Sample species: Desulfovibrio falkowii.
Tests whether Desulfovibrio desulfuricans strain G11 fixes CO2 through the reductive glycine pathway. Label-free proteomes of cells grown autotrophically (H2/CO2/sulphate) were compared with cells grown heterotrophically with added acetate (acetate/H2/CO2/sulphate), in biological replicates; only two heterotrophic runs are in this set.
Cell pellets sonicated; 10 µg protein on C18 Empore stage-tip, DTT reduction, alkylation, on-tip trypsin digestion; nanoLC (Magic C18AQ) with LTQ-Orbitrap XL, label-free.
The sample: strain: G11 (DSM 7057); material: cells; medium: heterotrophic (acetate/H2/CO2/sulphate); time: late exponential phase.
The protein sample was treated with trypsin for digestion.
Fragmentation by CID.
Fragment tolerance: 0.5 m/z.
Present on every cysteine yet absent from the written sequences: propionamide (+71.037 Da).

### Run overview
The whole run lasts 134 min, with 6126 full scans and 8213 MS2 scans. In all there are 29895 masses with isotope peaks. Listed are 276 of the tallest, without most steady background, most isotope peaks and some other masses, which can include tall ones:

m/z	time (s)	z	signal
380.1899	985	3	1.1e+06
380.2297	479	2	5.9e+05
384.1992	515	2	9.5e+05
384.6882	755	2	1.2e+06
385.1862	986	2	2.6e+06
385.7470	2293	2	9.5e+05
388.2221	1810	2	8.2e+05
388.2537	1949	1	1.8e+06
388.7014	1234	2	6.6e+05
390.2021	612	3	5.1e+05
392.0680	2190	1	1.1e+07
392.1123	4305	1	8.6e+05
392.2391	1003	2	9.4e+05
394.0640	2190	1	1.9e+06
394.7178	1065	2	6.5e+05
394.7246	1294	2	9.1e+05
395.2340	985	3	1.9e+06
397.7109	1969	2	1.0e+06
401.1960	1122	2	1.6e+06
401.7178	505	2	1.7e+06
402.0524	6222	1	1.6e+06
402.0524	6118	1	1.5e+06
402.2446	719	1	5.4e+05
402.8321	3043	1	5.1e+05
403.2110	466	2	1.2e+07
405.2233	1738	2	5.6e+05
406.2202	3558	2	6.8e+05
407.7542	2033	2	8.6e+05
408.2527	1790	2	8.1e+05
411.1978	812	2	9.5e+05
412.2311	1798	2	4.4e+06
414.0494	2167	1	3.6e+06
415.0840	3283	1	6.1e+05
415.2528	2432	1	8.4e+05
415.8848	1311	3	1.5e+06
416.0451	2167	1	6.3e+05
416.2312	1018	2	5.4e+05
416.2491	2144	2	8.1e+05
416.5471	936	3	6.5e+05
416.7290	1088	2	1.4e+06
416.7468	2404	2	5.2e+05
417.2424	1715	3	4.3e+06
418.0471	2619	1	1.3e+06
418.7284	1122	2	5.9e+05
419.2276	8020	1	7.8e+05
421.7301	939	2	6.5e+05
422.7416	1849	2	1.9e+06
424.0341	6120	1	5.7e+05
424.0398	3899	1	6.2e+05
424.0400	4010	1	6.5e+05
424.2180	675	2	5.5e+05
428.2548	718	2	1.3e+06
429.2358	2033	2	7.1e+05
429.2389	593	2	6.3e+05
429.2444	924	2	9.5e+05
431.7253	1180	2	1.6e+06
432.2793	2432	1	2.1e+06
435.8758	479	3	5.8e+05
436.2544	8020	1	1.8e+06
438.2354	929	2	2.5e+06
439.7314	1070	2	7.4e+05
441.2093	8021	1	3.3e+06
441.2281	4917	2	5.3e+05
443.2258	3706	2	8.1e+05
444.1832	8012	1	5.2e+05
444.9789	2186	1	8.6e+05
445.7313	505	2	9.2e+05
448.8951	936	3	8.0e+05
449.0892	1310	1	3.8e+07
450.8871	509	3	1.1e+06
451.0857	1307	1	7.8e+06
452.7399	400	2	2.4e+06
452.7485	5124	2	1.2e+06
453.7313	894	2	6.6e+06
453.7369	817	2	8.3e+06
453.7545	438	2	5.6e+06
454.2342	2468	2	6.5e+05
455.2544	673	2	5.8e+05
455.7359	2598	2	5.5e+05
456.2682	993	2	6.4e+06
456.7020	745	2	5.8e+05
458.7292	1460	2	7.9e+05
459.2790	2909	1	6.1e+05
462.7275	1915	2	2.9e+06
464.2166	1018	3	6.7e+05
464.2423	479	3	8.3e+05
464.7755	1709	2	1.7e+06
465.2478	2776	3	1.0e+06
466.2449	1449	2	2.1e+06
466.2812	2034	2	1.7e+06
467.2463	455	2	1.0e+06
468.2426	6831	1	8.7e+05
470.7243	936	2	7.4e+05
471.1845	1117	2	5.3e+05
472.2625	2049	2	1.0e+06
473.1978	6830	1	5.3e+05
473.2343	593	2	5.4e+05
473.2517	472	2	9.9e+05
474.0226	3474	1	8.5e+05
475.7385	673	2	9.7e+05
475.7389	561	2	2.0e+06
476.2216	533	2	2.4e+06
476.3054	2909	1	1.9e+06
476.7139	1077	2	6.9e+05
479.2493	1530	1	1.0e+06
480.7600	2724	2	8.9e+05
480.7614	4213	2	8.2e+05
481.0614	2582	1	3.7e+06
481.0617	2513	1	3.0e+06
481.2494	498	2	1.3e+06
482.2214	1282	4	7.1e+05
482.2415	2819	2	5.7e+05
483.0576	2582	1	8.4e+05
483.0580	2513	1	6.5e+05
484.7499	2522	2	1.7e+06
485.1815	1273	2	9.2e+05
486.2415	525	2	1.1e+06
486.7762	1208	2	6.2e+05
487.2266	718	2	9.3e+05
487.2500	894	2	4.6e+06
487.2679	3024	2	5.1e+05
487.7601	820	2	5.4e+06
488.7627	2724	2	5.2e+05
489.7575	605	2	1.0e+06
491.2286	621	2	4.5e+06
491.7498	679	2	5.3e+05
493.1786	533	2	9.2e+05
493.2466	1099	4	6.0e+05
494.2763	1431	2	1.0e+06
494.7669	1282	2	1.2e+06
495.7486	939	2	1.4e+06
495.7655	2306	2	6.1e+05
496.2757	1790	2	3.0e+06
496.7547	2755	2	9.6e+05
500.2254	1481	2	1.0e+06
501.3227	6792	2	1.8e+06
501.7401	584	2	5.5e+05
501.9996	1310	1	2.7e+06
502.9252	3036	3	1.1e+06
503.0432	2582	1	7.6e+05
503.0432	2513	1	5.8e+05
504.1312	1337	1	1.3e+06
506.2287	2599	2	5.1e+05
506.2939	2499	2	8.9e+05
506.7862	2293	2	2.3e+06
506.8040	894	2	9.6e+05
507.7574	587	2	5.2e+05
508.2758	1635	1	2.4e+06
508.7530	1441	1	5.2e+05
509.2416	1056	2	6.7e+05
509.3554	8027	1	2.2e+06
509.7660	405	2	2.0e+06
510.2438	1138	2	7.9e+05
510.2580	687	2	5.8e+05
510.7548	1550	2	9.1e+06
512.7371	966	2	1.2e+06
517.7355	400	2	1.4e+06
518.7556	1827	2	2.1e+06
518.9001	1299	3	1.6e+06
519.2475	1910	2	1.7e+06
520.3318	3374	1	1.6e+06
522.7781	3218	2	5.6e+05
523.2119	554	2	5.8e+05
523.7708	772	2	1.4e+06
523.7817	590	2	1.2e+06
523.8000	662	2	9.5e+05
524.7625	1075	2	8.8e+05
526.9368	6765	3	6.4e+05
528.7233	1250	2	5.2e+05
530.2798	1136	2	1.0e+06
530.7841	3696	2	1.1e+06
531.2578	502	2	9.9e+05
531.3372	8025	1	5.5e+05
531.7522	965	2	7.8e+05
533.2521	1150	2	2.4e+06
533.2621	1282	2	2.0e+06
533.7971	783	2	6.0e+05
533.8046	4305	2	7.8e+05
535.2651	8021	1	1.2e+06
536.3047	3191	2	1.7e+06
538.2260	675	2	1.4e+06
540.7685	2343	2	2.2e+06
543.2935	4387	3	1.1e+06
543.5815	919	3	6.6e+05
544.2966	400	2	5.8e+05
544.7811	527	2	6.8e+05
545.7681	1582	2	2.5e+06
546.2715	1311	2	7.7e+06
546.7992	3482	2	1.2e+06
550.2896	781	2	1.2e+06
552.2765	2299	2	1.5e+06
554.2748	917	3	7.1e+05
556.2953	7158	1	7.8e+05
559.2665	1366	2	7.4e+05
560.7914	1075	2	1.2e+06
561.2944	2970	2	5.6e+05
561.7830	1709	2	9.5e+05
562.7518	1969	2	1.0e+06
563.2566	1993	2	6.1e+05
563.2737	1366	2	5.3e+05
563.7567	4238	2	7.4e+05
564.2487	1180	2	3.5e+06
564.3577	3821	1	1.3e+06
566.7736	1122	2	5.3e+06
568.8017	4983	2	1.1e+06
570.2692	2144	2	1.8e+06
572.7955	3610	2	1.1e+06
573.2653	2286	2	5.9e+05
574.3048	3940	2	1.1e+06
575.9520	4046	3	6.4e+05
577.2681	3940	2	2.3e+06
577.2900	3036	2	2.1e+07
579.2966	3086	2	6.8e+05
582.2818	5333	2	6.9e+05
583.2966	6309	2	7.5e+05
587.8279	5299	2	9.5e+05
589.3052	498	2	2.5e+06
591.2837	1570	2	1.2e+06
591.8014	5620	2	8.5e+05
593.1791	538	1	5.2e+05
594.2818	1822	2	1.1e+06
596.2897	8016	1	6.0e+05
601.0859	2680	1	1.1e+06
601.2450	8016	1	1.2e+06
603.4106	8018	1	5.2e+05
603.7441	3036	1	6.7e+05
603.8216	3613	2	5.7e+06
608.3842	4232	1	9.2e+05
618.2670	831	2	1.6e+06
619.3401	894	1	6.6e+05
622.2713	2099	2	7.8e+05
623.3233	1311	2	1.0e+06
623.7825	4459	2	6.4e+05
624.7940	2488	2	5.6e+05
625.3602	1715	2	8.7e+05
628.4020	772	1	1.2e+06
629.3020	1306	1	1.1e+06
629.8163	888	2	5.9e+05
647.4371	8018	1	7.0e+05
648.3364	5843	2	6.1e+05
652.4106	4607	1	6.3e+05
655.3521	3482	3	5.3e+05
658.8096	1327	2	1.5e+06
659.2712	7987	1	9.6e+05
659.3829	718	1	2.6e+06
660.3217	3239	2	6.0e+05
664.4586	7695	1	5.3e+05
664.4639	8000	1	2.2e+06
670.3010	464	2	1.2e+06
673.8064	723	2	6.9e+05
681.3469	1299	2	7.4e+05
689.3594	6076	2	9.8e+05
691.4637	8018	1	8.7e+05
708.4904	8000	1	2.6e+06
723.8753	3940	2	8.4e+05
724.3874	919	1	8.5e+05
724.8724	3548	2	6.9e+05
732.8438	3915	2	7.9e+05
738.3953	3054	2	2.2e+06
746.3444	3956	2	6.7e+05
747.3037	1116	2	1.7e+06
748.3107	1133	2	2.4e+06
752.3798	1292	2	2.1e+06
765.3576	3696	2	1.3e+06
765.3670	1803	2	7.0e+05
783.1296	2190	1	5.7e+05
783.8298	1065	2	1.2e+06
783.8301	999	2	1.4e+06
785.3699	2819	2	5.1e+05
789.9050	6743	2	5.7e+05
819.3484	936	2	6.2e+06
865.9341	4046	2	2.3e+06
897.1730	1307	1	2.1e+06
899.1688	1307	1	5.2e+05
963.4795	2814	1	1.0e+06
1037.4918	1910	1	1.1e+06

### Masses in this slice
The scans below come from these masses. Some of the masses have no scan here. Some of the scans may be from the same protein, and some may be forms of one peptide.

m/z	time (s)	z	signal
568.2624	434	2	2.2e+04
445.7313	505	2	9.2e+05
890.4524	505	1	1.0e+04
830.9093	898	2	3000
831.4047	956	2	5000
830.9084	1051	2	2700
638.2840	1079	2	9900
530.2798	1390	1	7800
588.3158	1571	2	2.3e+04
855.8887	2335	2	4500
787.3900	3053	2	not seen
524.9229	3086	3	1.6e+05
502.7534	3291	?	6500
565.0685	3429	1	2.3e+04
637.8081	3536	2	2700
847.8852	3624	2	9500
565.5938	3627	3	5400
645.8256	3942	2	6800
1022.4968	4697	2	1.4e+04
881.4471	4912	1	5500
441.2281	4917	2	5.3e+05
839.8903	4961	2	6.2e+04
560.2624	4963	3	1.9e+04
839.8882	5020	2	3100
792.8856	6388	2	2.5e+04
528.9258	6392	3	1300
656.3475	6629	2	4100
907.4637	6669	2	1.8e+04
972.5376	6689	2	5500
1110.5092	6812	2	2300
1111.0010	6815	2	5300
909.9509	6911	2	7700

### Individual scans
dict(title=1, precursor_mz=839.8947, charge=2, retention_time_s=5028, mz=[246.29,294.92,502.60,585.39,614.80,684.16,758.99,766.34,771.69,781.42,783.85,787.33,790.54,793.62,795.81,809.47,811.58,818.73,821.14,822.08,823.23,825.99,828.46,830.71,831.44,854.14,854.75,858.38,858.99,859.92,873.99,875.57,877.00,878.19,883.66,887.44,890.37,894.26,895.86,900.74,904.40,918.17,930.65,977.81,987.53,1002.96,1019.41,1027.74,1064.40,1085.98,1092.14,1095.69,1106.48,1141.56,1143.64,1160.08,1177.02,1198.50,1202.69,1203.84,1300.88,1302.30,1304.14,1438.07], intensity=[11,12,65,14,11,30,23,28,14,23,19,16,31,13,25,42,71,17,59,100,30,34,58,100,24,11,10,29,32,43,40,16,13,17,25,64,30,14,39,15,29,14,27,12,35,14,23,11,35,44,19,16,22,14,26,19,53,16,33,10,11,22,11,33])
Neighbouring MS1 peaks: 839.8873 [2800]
What each peak is: 890.37 (y8) | 1064.40 (b10) | 830.71 (parent-H2O++)
Sequence: QIDMVDSGMSITPER
Match confidence: probable
Protein: ABC transporter substrate-binding protein (Defa_04420, A0ABQ0E5D5)

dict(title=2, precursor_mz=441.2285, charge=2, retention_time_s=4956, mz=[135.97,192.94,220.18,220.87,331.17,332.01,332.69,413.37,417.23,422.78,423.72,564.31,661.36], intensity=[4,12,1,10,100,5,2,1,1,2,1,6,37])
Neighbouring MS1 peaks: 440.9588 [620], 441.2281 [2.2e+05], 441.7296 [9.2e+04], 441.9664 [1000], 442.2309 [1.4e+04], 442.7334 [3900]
What each peak is: 417.23 (y3) | 564.31 (y4) | 661.36 (y5) | 331.17 (y5++) | 220.87 (b2) | 192.94 (a2) | 135.97 (imm. Y)
Sequence: GYPFELR
Match confidence: confident
Protein: ABC transporter substrate-binding protein (Defa_04420, A0ABQ0E5D5)

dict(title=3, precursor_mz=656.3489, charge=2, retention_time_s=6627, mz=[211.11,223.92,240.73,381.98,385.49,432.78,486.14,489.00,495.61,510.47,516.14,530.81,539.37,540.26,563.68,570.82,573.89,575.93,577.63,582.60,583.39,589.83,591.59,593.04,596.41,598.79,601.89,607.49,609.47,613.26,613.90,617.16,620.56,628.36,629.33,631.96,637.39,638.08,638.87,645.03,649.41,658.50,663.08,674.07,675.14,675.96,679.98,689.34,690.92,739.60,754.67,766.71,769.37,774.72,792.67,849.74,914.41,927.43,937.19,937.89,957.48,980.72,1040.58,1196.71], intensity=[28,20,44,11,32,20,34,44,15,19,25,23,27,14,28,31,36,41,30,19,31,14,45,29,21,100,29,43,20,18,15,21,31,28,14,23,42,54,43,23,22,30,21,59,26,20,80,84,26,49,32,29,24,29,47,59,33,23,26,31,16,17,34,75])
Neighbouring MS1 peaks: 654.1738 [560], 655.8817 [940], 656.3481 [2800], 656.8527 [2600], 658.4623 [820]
What each peak is: 385.49 (y3) | 849.74 (y7) | 927.43 (b8) | 1040.58 (b9) | 1196.71 (b10)
Sequence: YDALITSYLRP
Match confidence: probable
Protein: IMP cyclohydrolase (Defa_16540, A0ABQ0E9C9)

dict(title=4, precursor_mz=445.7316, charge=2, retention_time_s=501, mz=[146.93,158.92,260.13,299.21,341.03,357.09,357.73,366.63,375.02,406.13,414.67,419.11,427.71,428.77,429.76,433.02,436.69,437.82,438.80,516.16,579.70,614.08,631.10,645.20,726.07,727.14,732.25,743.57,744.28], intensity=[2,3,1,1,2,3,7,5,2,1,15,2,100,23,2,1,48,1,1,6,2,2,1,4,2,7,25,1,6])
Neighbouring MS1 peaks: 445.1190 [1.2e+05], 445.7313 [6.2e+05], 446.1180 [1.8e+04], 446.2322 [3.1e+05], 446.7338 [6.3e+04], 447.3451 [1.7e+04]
What each peak is: 146.93 (y1) | 516.16 (y5) | 645.20 (y6) | 732.25 (y7) | 366.63 (y7++) | 158.92 (b2) | 375.02 (b4) | 631.10 (b7) | 744.28 (b8) | 357.73 (y7-H2O++) | 357.09 (b4-H2O) | 614.08 (b7-NH3) | 727.14 (b8-NH3) | 436.69 (parent-H2O++)
Sequence: GTSEANAIK
Match confidence: confident
Protein: ABC transporter substrate-binding protein (Defa_04420, A0ABQ0E5D5)

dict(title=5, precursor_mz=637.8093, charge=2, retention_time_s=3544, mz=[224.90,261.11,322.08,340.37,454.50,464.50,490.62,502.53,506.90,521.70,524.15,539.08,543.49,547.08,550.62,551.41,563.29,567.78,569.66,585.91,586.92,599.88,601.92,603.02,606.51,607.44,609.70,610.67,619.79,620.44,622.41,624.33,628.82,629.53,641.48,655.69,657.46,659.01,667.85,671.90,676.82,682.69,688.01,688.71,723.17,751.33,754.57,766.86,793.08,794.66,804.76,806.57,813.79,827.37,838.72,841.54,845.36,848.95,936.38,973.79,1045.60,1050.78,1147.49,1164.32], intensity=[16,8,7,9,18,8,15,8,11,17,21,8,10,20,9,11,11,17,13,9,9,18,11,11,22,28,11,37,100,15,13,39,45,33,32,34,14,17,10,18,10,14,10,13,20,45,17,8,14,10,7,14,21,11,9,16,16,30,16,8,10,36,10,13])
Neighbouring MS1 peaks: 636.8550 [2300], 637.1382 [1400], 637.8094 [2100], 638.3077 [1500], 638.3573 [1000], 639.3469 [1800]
What each peak is: 1050.78 (y9) | 340.37 (b3) | 454.50 (b4) | 624.33 (b6) | 804.76 (y7-NH3) | 606.51 (b6-H2O) | 607.44 (b6-NH3) | 806.57 (b8-H2O) | 628.82 (parent-H2O++)
Sequence: SHDNAVSLEFR
Match confidence: probable
Protein: IMP cyclohydrolase (Defa_16540, A0ABQ0E9C9)

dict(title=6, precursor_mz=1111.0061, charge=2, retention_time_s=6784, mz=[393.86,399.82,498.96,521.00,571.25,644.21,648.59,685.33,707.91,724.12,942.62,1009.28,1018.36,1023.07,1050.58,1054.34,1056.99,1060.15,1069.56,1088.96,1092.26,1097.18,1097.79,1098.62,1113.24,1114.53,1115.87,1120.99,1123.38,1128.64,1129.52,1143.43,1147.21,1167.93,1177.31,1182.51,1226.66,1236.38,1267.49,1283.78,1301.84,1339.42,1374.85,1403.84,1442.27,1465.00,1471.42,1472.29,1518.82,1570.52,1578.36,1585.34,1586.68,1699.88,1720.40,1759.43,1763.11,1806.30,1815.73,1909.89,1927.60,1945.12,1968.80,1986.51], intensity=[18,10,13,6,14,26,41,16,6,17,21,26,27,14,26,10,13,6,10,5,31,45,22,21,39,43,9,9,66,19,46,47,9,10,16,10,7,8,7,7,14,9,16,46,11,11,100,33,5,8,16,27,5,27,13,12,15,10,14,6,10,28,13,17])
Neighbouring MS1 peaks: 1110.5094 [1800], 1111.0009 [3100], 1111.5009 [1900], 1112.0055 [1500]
What each peak is: 685.33 (y5) | 1097.18 (y9) | 1471.42 (y12) | 1586.68 (y13) | 1699.88 (y14) | 521.00 (b5) | 1123.38 (b10) | 1518.82 (b14-NH3) | 1472.29 (y12 isotope)
Sequence: SYVNGIDPNYPPFAYMDEK isolated at M+1
Match confidence: likely
Protein: ABC transporter substrate-binding protein (Defa_04420, A0ABQ0E5D5), if the peptide is right

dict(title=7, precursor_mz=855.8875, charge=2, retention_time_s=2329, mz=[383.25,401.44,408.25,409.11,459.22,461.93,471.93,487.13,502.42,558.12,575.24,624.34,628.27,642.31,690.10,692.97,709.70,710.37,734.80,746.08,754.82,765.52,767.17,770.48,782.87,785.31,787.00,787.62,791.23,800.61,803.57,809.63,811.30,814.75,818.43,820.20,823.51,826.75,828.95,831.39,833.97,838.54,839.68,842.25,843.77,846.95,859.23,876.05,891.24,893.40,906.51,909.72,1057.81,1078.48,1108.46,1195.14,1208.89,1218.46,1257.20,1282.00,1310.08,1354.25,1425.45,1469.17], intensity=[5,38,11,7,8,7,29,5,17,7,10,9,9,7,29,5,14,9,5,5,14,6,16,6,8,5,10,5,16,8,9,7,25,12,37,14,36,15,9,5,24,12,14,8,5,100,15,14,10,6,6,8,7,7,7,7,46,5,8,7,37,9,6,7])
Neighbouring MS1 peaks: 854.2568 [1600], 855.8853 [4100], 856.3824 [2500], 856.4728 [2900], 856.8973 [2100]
What each peak is: 401.44 (y3) | 502.42 (y4) | 906.51 (y8) | 1108.46 (y10) | 383.25 (y3-H2O) | 831.39 (y7-H2O) | 487.13 (b4-NH3) | 787.62 (b7-H2O) | 1078.48 (b10-H2O) | 846.95 (parent-H2O++)
Sequence: QIDM(ox)VDSGM(ox)SITPER
Match confidence: probable
Protein: ABC transporter substrate-binding protein (Defa_04420, A0ABQ0E5D5)

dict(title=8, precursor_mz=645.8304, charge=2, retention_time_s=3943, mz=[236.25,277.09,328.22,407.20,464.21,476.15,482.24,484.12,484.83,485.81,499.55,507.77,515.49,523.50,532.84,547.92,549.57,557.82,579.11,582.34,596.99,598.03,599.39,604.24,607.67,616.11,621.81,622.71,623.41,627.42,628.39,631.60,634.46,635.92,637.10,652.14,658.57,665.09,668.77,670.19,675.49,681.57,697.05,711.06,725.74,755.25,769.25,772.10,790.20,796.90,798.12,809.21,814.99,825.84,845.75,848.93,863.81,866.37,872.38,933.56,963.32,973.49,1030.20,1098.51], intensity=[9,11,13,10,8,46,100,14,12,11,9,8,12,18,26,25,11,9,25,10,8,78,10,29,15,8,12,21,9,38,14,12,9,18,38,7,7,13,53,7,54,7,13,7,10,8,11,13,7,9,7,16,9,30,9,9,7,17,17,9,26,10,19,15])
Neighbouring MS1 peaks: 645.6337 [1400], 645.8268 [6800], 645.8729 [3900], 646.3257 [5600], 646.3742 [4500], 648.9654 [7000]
What each peak is: 476.15 (y4) | 604.24 (y5) | 675.49 (y6) | 973.49 (y9) | 616.11 (b6) | 598.03 (b6-H2O) | 670.19 (b7-NH3) | 1098.51 (b11-H2O) | 637.10 (parent-H2O++)
Sequence: EMGGQLAQSLTR
Match confidence: probable
Protein: GMP synthase [glutamine-hydrolyzing] (guaA, A0ABQ0E5F1)

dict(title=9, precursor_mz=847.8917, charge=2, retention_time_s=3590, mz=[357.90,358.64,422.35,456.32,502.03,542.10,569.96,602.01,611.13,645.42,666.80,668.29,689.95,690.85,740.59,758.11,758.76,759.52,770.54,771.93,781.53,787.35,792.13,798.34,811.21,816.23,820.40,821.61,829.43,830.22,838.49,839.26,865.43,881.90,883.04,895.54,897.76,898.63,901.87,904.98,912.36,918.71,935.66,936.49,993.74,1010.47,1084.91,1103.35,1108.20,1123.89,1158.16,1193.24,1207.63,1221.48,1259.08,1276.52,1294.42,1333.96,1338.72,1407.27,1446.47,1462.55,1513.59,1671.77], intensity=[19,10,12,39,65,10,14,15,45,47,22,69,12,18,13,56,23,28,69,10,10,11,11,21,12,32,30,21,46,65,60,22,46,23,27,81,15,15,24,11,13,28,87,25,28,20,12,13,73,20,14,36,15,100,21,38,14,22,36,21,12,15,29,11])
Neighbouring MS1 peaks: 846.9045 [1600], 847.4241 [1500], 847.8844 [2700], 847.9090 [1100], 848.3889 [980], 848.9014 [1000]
What each peak is: 502.03 (y4) | 1108.20 (y10) | 1207.63 (y11) | 1338.72 (y12) | 1193.24 (b11) | 1294.42 (b12) | 1276.52 (b12-H2O) | 838.49 (parent-H2O++)
Sequence: QIDMVDSGM(ox)SITPER
Match confidence: probable
Protein: ABC transporter substrate-binding protein (Defa_04420, A0ABQ0E5D5)

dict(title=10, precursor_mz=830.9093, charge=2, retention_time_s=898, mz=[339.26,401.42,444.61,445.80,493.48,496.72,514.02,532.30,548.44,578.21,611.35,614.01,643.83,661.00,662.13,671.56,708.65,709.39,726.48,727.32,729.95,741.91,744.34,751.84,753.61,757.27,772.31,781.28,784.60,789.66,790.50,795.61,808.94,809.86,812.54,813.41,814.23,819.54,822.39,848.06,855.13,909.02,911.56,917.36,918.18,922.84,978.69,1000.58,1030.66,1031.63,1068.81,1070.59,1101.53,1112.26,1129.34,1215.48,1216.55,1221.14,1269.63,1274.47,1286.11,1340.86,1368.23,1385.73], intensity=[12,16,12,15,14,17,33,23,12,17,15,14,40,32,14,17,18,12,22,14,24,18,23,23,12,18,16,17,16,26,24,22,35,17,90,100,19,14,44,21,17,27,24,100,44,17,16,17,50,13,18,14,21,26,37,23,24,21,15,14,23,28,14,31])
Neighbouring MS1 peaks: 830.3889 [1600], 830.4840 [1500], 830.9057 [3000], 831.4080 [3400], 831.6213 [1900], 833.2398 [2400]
Compared with scan 4, the neutral mass is about 770.36 Da heavier. Shared peaks include that scan's b8. Moved by the same mass, divided by the ion's charge: scan 4's y1 to 917.36 (y7 here), y7++ to 751.84 (y13++ here).
What each peak is: 532.30 (y4) | 661.00 (y5) | 917.36 (y7) | 1030.66 (y8) | 1101.53 (y9) | 1215.48 (y10) | 643.83 (y11++) | 708.65 (y12++) | 751.84 (y13++) | 744.34 (b8) | 1000.58 (b10) | 1129.34 (b11) | 1385.73 (b13) | 772.31 (y6-NH3) | 1269.63 (y11-NH3) | 726.48 (b8-H2O) | 662.13 (y5 isotope) | 918.18 (y7 isotope) | 1031.63 (y8 isotope)
Sequence: GTSEANAIKQEQQEK
Match confidence: confident
Protein: ABC transporter substrate-binding protein (Defa_04420, A0ABQ0E5D5)

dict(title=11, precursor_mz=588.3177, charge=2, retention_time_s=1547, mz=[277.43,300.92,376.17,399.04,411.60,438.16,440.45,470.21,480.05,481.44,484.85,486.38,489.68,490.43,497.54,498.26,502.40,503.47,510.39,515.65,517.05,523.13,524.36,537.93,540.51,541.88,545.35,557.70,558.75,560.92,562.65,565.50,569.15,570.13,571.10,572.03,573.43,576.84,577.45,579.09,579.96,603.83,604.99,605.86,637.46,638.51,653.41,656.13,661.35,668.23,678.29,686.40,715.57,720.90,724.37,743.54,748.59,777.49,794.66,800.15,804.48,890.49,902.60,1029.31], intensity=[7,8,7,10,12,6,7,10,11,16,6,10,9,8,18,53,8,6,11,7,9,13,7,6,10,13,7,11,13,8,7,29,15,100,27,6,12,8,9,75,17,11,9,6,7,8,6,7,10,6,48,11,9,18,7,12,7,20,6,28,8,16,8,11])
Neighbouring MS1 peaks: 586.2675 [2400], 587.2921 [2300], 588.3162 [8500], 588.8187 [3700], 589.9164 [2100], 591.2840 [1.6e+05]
What each peak is: 376.17 (y3) | 678.29 (y7) | 777.49 (y8) | 890.49 (y9) | 510.39 (y10++) | 399.04 (b4) | 498.26 (b5) | 686.40 (b7) | 743.54 (b8) | 1029.31 (b11) | 661.35 (y7-NH3) | 668.23 (b7-H2O) | 470.21 (a5) | 579.09 (parent-H2O++)
Sequence: GVELVSTGGTQK
Match confidence: confident
Protein: IMP cyclohydrolase (Defa_16540, A0ABQ0E9C9)

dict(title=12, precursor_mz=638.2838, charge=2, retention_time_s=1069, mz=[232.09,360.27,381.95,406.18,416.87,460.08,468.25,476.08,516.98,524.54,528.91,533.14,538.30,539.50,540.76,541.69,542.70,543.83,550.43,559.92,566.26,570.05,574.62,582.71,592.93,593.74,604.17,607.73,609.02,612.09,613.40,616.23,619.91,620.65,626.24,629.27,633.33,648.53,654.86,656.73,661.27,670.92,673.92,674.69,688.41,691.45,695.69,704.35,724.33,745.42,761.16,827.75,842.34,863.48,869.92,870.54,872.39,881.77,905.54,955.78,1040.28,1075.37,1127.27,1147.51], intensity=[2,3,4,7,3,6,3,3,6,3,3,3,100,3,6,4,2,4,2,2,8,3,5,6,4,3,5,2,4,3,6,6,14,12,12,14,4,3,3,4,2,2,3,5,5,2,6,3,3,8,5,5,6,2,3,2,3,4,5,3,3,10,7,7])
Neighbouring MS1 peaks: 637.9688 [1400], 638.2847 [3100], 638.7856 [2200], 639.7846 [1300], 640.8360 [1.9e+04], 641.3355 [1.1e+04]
What each peak is: 232.09 (y2) | 406.18 (y3) | 863.48 (y7) | 1075.37 (y9) | 538.30 (y9++) | 870.54 (b8) | 629.27 (parent-H2O++)
Sequence: VTPDQVDDCGR
Match confidence: probable
Protein: siroheme decarboxylase (ahbB, A0ABQ0E4L4)

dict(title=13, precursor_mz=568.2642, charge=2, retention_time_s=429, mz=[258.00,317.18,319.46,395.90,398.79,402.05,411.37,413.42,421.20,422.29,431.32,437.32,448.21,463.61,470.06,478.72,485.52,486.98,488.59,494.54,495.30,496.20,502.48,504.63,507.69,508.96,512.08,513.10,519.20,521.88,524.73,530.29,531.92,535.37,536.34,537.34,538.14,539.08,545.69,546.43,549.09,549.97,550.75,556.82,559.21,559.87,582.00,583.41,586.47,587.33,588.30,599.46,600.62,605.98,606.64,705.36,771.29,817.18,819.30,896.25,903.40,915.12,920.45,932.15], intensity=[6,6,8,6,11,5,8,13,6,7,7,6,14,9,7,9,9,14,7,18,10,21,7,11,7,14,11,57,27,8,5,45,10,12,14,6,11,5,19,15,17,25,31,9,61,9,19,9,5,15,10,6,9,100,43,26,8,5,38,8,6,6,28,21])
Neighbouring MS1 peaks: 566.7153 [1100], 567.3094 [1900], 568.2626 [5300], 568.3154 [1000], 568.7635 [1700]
What each peak is: 448.21 (y4) | 519.20 (y5) | 705.36 (y7) | 819.30 (y8) | 920.45 (y9) | 496.20 (y10++) | 524.73 (y11++) | 317.18 (b4) | 530.29 (b6) | 903.40 (y9-NH3) | 559.21 (parent-H2O++)
Sequence: SGATNVSAEDGK
Match confidence: confident
Protein: Uncharacterized protein (Defa_23740, A0ABQ0EBD7)

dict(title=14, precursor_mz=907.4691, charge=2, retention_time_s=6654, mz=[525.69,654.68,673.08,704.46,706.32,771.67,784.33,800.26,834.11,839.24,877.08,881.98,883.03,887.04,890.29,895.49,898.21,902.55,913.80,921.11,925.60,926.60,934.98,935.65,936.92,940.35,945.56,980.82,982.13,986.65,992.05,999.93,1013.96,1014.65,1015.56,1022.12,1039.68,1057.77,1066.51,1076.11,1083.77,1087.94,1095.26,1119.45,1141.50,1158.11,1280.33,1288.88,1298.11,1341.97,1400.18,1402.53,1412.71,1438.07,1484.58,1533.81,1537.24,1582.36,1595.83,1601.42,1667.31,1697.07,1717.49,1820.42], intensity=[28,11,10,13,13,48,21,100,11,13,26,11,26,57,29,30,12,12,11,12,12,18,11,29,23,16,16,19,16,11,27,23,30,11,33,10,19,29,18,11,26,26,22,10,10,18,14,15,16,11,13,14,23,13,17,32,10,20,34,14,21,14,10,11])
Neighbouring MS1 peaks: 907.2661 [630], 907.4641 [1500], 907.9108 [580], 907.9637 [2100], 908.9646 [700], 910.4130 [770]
What each peak is: 800.26 (y8) | 1014.65 (b9) | 1412.71 (b13) | 895.49 (y9-H2O)
Sequence: IEVALMDELPADDAIAK
Match confidence: probable
Protein: ABC transporter substrate-binding protein (Defa_04420, A0ABQ0E5D5)

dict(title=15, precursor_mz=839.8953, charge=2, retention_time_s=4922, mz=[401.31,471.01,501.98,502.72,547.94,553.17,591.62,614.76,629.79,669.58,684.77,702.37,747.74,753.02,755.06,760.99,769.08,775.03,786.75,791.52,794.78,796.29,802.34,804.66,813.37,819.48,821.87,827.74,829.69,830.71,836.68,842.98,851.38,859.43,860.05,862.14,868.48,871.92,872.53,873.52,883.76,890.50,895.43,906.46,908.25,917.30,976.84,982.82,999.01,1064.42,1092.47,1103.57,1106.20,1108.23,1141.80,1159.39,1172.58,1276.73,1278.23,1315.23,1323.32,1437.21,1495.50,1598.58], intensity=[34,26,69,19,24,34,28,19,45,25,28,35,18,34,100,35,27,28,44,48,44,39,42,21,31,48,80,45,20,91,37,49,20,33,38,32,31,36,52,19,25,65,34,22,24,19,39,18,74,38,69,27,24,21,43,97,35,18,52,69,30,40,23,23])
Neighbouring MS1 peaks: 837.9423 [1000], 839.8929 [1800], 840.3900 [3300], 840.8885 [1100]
What each peak is: 401.31 (y3) | 501.98 (y4) | 890.50 (y8) | 1092.47 (y10) | 1437.21 (y13) | 1064.42 (b10) | 471.01 (b4-NH3) | 1159.39 (b11-H2O) | 702.37 (y6 or b6) | 830.71 (parent-H2O++)
Sequence: QIDMVDSGMSITPER
Match confidence: confident
Protein: ABC transporter substrate-binding protein (Defa_04420, A0ABQ0E5D5)

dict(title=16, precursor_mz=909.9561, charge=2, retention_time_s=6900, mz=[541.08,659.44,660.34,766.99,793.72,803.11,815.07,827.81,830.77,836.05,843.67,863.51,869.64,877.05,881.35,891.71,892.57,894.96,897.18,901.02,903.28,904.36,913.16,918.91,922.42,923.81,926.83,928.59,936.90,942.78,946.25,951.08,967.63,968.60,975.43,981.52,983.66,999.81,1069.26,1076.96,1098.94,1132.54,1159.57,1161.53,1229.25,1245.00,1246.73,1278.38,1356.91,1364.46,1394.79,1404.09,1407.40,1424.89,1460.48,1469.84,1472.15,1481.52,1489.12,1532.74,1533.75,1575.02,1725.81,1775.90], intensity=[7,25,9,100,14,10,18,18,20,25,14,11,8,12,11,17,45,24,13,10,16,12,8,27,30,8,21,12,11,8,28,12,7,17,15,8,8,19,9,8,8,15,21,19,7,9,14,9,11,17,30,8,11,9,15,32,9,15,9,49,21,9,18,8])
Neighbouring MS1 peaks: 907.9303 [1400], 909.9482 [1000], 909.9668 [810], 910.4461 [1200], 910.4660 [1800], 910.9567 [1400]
What each peak is: 946.25 (y8) | 1364.46 (y12) | 1532.74 (y14) | 766.99 (y14++) | 830.77 (y15++) | 659.44 (b7) | 901.02 (parent-H2O++) | 660.34 (b7 isotope) | 1533.75 (y14 isotope)
Sequence: TGQPAGFDVDSLNWIAK
Match confidence: probable
Protein: ABC transporter substrate-binding protein (Defa_04420, A0ABQ0E5D5)

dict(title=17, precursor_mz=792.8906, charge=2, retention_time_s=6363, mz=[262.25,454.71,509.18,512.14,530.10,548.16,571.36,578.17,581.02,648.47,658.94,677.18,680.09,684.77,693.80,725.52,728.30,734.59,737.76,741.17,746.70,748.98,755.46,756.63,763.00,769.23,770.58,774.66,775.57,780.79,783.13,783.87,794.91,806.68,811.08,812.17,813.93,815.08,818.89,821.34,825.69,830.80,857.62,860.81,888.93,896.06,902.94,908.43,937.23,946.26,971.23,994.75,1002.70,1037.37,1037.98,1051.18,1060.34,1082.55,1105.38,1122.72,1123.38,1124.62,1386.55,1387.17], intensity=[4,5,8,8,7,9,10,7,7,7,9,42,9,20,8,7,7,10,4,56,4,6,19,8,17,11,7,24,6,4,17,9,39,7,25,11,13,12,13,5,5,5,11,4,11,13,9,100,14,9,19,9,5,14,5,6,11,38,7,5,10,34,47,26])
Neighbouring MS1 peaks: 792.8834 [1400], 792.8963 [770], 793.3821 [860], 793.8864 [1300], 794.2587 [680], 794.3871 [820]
What each peak is: 262.25 (y2) | 648.47 (y5) | 811.08 (y6) | 908.43 (y7) | 454.71 (y7++) | 1037.37 (y8) | 1124.62 (y9) | 1386.55 (y11) | 693.80 (y11++) | 548.16 (b5) | 677.18 (b6) | 937.23 (b8) | 1123.38 (b9) | 684.77 (y11-H2O++) | 530.10 (b5-H2O) | 1105.38 (b9-H2O) | 783.87 (parent-H2O++) | 812.17 (y6 isotope)
Sequence: VVDFSEPYWTVSR
Match confidence: confident
Protein: ABC transporter substrate-binding protein (Defa_04420, A0ABQ0E5D5)

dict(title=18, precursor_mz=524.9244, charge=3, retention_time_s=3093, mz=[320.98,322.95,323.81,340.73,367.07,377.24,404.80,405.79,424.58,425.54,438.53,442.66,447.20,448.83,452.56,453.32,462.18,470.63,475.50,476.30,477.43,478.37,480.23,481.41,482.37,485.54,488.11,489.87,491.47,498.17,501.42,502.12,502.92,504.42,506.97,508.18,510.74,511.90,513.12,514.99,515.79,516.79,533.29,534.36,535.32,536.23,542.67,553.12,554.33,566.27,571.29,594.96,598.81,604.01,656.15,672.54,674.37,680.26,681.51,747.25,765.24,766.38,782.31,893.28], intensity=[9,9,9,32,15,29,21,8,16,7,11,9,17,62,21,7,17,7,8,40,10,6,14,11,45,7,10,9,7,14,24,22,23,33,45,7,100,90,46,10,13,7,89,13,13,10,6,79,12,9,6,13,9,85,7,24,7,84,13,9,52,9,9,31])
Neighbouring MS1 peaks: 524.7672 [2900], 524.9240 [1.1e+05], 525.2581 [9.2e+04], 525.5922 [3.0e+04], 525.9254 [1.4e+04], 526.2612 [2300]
What each peak is: 377.24 (y3) | 476.30 (y4) | 533.29 (y5) | 680.26 (y6) | 404.80 (y7++) | 462.18 (y8++) | 510.74 (y9++) | 604.01 (y11++) | 672.54 (y12++) | 448.83 (y12+++) | 482.37 (y13+++) | 367.07 (b4) | 553.12 (b6) | 765.24 (b8) | 893.28 (b9) | 447.20 (b9++) | 598.81 (b12++) | 340.73 (y6++ or y9+++) | 477.43 (y4 isotope) | 534.36 (y5 isotope) | 766.38 (b8 isotope)
Sequence: AGTHGEPDKFGVAMR
Match confidence: confident
Protein: ABC transporter substrate-binding protein (Defa_04420, A0ABQ0E5D5)

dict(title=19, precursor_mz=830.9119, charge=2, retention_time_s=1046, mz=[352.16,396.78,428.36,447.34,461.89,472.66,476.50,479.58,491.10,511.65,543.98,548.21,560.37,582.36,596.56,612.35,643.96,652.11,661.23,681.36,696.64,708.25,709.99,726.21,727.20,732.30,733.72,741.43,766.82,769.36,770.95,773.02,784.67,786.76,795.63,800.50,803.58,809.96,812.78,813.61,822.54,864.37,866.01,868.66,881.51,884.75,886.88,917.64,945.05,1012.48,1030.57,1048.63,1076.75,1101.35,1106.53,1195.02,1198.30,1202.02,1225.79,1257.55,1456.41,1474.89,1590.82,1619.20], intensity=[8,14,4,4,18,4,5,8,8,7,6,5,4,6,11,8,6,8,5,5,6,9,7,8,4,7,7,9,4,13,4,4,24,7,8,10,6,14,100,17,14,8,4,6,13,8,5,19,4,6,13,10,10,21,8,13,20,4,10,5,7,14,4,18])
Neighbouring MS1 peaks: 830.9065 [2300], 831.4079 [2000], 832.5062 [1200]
Same precursor as scan 10, but 2 min later. Shared peaks include that scan's y5, y7, y8, y11++ and y12++.
What each peak is: 661.23 (y5) | 917.64 (y7) | 1030.57 (y8) | 643.96 (y11++) | 708.25 (y12++) | 560.37 (b6) | 1257.55 (b12) | 1012.48 (y8-H2O) | 726.21 (b8-H2O)
Sequence: GTSEANAIKQEQQEK
Match confidence: confident
Protein: ABC transporter substrate-binding protein (Defa_04420, A0ABQ0E5D5)

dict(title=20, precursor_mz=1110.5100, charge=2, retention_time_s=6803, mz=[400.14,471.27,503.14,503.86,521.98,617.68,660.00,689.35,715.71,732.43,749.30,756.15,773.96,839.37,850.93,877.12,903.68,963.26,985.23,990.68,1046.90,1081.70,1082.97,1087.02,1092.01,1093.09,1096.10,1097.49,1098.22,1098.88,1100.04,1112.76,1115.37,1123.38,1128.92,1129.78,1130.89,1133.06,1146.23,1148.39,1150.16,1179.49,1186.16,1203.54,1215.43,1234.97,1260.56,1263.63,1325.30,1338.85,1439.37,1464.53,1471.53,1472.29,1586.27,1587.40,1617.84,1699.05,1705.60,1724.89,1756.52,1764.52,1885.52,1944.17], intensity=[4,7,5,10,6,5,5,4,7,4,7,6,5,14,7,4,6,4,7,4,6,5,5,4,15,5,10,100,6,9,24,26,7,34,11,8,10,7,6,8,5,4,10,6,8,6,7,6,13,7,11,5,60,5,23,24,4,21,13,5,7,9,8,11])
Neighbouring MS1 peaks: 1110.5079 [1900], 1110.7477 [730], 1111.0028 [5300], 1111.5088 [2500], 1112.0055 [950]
What each peak is: 521.98 (y4) | 756.15 (y6) | 1097.49 (y9) | 1260.56 (y10) | 1471.53 (y12) | 1756.52 (y15) | 749.30 (b7) | 1123.38 (b10) | 1464.53 (b13) | 503.14 (b5-H2O) | 1203.54 (b11-NH3) | 503.86 (b5-NH3 or y4-H2O)
Sequence: SYVNGIDPNYPPFAYMDEK
Match confidence: probable
Protein: ABC transporter substrate-binding protein (Defa_04420, A0ABQ0E5D5)

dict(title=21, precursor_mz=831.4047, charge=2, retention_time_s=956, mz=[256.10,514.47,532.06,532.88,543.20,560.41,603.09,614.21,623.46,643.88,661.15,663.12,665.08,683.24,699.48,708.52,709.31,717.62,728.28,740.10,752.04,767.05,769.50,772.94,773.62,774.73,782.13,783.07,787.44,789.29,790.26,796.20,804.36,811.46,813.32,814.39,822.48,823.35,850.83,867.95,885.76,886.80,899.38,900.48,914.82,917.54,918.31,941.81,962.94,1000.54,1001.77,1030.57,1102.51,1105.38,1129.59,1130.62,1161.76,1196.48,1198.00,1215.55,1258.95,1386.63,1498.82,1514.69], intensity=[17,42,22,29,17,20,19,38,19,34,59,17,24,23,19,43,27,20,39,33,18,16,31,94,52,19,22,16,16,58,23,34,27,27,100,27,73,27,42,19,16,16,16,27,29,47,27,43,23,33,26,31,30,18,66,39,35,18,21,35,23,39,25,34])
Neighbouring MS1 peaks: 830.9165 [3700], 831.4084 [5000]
What each peak is: 661.15 (y5) | 789.29 (y6) | 917.54 (y7) | 1030.57 (y8) | 1215.55 (y10) | 643.88 (y11++) | 708.52 (y12++) | 752.04 (y13++) | 560.41 (b6) | 1000.54 (b10) | 1129.59 (b11) | 1514.69 (b14) | 899.38 (y7-H2O) | 900.48 (y7-NH3) | 699.48 (y12-H2O++) | 543.20 (b6-NH3) | 532.06 (y4 or a6) | 790.26 (y6 isotope) | 1130.62 (b11 isotope)
Sequence: GTSEANAIKQEQQEK isolated at M+1
Match confidence: probable
Protein: ABC transporter substrate-binding protein (Defa_04420, A0ABQ0E5D5)

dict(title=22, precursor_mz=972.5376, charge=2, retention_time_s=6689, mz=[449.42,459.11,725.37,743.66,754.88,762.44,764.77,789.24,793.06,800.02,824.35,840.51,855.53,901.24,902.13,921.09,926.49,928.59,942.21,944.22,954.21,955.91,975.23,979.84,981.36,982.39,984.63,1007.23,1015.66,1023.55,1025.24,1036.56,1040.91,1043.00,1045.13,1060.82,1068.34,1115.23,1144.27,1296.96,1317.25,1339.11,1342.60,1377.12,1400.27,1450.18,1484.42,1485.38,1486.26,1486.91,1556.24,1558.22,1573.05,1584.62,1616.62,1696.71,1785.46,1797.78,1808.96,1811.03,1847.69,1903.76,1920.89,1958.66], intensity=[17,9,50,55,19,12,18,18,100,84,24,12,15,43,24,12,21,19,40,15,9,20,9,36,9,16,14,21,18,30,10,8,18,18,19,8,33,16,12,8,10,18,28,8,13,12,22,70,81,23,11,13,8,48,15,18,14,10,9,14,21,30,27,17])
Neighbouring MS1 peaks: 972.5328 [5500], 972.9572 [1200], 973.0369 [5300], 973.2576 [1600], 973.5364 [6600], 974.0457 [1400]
What each peak is: 800.02 (y7) | 901.24 (y8) | 1115.23 (y10) | 1317.25 (y12) | 1485.38 (y14) | 743.66 (y14++) | 1584.62 (y15) | 793.06 (y15++) | 459.11 (b4) | 1144.27 (b11) | 1484.42 (b14) | 1696.71 (b16) | 1797.78 (b17) | 1025.24 (b10-H2O) | 902.13 (y8 isotope)
Sequence: VFIVPADSTLTPQDVLTK
Match confidence: confident
Protein: ABC transporter substrate-binding protein (Defa_04420, A0ABQ0E5D5)

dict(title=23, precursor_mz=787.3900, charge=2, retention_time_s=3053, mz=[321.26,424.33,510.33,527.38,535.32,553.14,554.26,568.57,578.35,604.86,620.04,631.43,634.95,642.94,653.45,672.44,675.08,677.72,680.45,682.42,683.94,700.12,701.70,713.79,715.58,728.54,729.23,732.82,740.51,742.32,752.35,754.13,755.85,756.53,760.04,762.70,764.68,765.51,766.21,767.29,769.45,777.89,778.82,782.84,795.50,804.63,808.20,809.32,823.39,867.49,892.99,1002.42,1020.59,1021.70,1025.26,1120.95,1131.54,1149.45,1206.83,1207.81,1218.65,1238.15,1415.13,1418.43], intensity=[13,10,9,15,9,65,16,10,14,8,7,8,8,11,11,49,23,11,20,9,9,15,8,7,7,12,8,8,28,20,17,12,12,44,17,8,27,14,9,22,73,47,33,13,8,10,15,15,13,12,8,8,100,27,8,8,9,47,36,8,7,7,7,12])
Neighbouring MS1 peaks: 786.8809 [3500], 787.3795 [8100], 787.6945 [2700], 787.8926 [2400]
What each peak is: 680.45 (y6) | 1020.59 (y9) | 1149.45 (y10) | 1206.83 (y11) | 672.44 (y12++) | 424.33 (b5) | 553.14 (b6) | 700.12 (b14++) | 1131.54 (y10-H2O) | 713.79 (y13-H2O++) | 535.32 (b6-H2O) | 777.89 (parent-H2O++) | 554.26 (b6 isotope) | 1021.70 (y9 isotope) | 1207.81 (y11 isotope)
Sequence: AGTHGEPDKFGVAMR isolated at M+1
Match confidence: confident
Protein: ABC transporter substrate-binding protein (Defa_04420, A0ABQ0E5D5)

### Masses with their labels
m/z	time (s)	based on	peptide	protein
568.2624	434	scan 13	SGATNVSAEDGK	Uncharacterized protein (A0ABQ0EBD7)
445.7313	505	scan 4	GTSEANAIK	ABC transporter substrate-binding protein (A0ABQ0E5D5)
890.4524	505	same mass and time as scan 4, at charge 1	GTSEANAIK	ABC transporter substrate-binding protein (A0ABQ0E5D5)
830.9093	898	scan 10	GTSEANAIKQEQQEK	ABC transporter substrate-binding protein (A0ABQ0E5D5)
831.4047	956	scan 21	GTSEANAIKQEQQEK isolated at M+1	ABC transporter substrate-binding protein (A0ABQ0E5D5)
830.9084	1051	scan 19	GTSEANAIKQEQQEK	ABC transporter substrate-binding protein (A0ABQ0E5D5)
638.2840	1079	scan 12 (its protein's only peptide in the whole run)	VTPDQVDDCGR	ahbB (rests on one peptide)
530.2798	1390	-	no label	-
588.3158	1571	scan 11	GVELVSTGGTQK	IMP cyclohydrolase (A0ABQ0E9C9)
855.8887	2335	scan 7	QIDM(ox)VDSGM(ox)SITPER	ABC transporter substrate-binding protein (A0ABQ0E5D5)
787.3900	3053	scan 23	AGTHGEPDKFGVAMR isolated at M+1	ABC transporter substrate-binding protein (A0ABQ0E5D5)
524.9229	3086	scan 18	AGTHGEPDKFGVAMR	ABC transporter substrate-binding protein (A0ABQ0E5D5)
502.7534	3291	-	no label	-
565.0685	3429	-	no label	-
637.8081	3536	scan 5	SHDNAVSLEFR	IMP cyclohydrolase (A0ABQ0E9C9)
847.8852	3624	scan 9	QIDMVDSGM(ox)SITPER	ABC transporter substrate-binding protein (A0ABQ0E5D5)
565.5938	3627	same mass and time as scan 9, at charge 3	QIDMVDSGM(ox)SITPER	ABC transporter substrate-binding protein (A0ABQ0E5D5)
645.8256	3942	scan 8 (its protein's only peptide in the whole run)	EMGGQLAQSLTR	guaA (rests on one peptide)
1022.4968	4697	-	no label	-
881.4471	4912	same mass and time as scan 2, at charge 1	GYPFELR	ABC transporter substrate-binding protein (A0ABQ0E5D5)
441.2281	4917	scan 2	GYPFELR	ABC transporter substrate-binding protein (A0ABQ0E5D5)
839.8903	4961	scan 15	QIDMVDSGMSITPER	ABC transporter substrate-binding protein (A0ABQ0E5D5)
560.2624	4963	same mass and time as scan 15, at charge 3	QIDMVDSGMSITPER	ABC transporter substrate-binding protein (A0ABQ0E5D5)
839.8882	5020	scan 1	QIDMVDSGMSITPER	ABC transporter substrate-binding protein (A0ABQ0E5D5)
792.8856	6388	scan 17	VVDFSEPYWTVSR	ABC transporter substrate-binding protein (A0ABQ0E5D5)
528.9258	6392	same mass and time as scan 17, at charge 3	VVDFSEPYWTVSR	ABC transporter substrate-binding protein (A0ABQ0E5D5)
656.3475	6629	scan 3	YDALITSYLRP	IMP cyclohydrolase (A0ABQ0E9C9)
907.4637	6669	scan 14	IEVALMDELPADDAIAK	ABC transporter substrate-binding protein (A0ABQ0E5D5)
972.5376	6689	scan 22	VFIVPADSTLTPQDVLTK	ABC transporter substrate-binding protein (A0ABQ0E5D5)
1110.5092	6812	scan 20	SYVNGIDPNYPPFAYMDEK	ABC transporter substrate-binding protein (A0ABQ0E5D5)
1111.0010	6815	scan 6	SYVNGIDPNYPPFAYMDEK isolated at M+1 (uncertain)	ABC transporter substrate-binding protein (A0ABQ0E5D5), if the peptide is right
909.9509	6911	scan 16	TGQPAGFDVDSLNWIAK	ABC transporter substrate-binding protein (A0ABQ0E5D5)

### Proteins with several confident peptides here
- Scans 1, 2, 4, 7, 9, 10, 14, 15, 16, 17, 18, 19, 20, 21, 22 and 23: 10 peptides of ABC transporter substrate-binding protein (Defa_04420, A0ABQ0E5D5). These scans cover residues 24-59, 83-97, 100-130, 139-160, 177-193 and 200-214 of its 247 residues. Scan 6 may belong here too.
- Scans 3, 5 and 11: 3 peptides of IMP cyclohydrolase (Defa_16540, A0ABQ0E9C9). These scans cover residues 30-41, 162-172 and 186-196 of its 196 residues.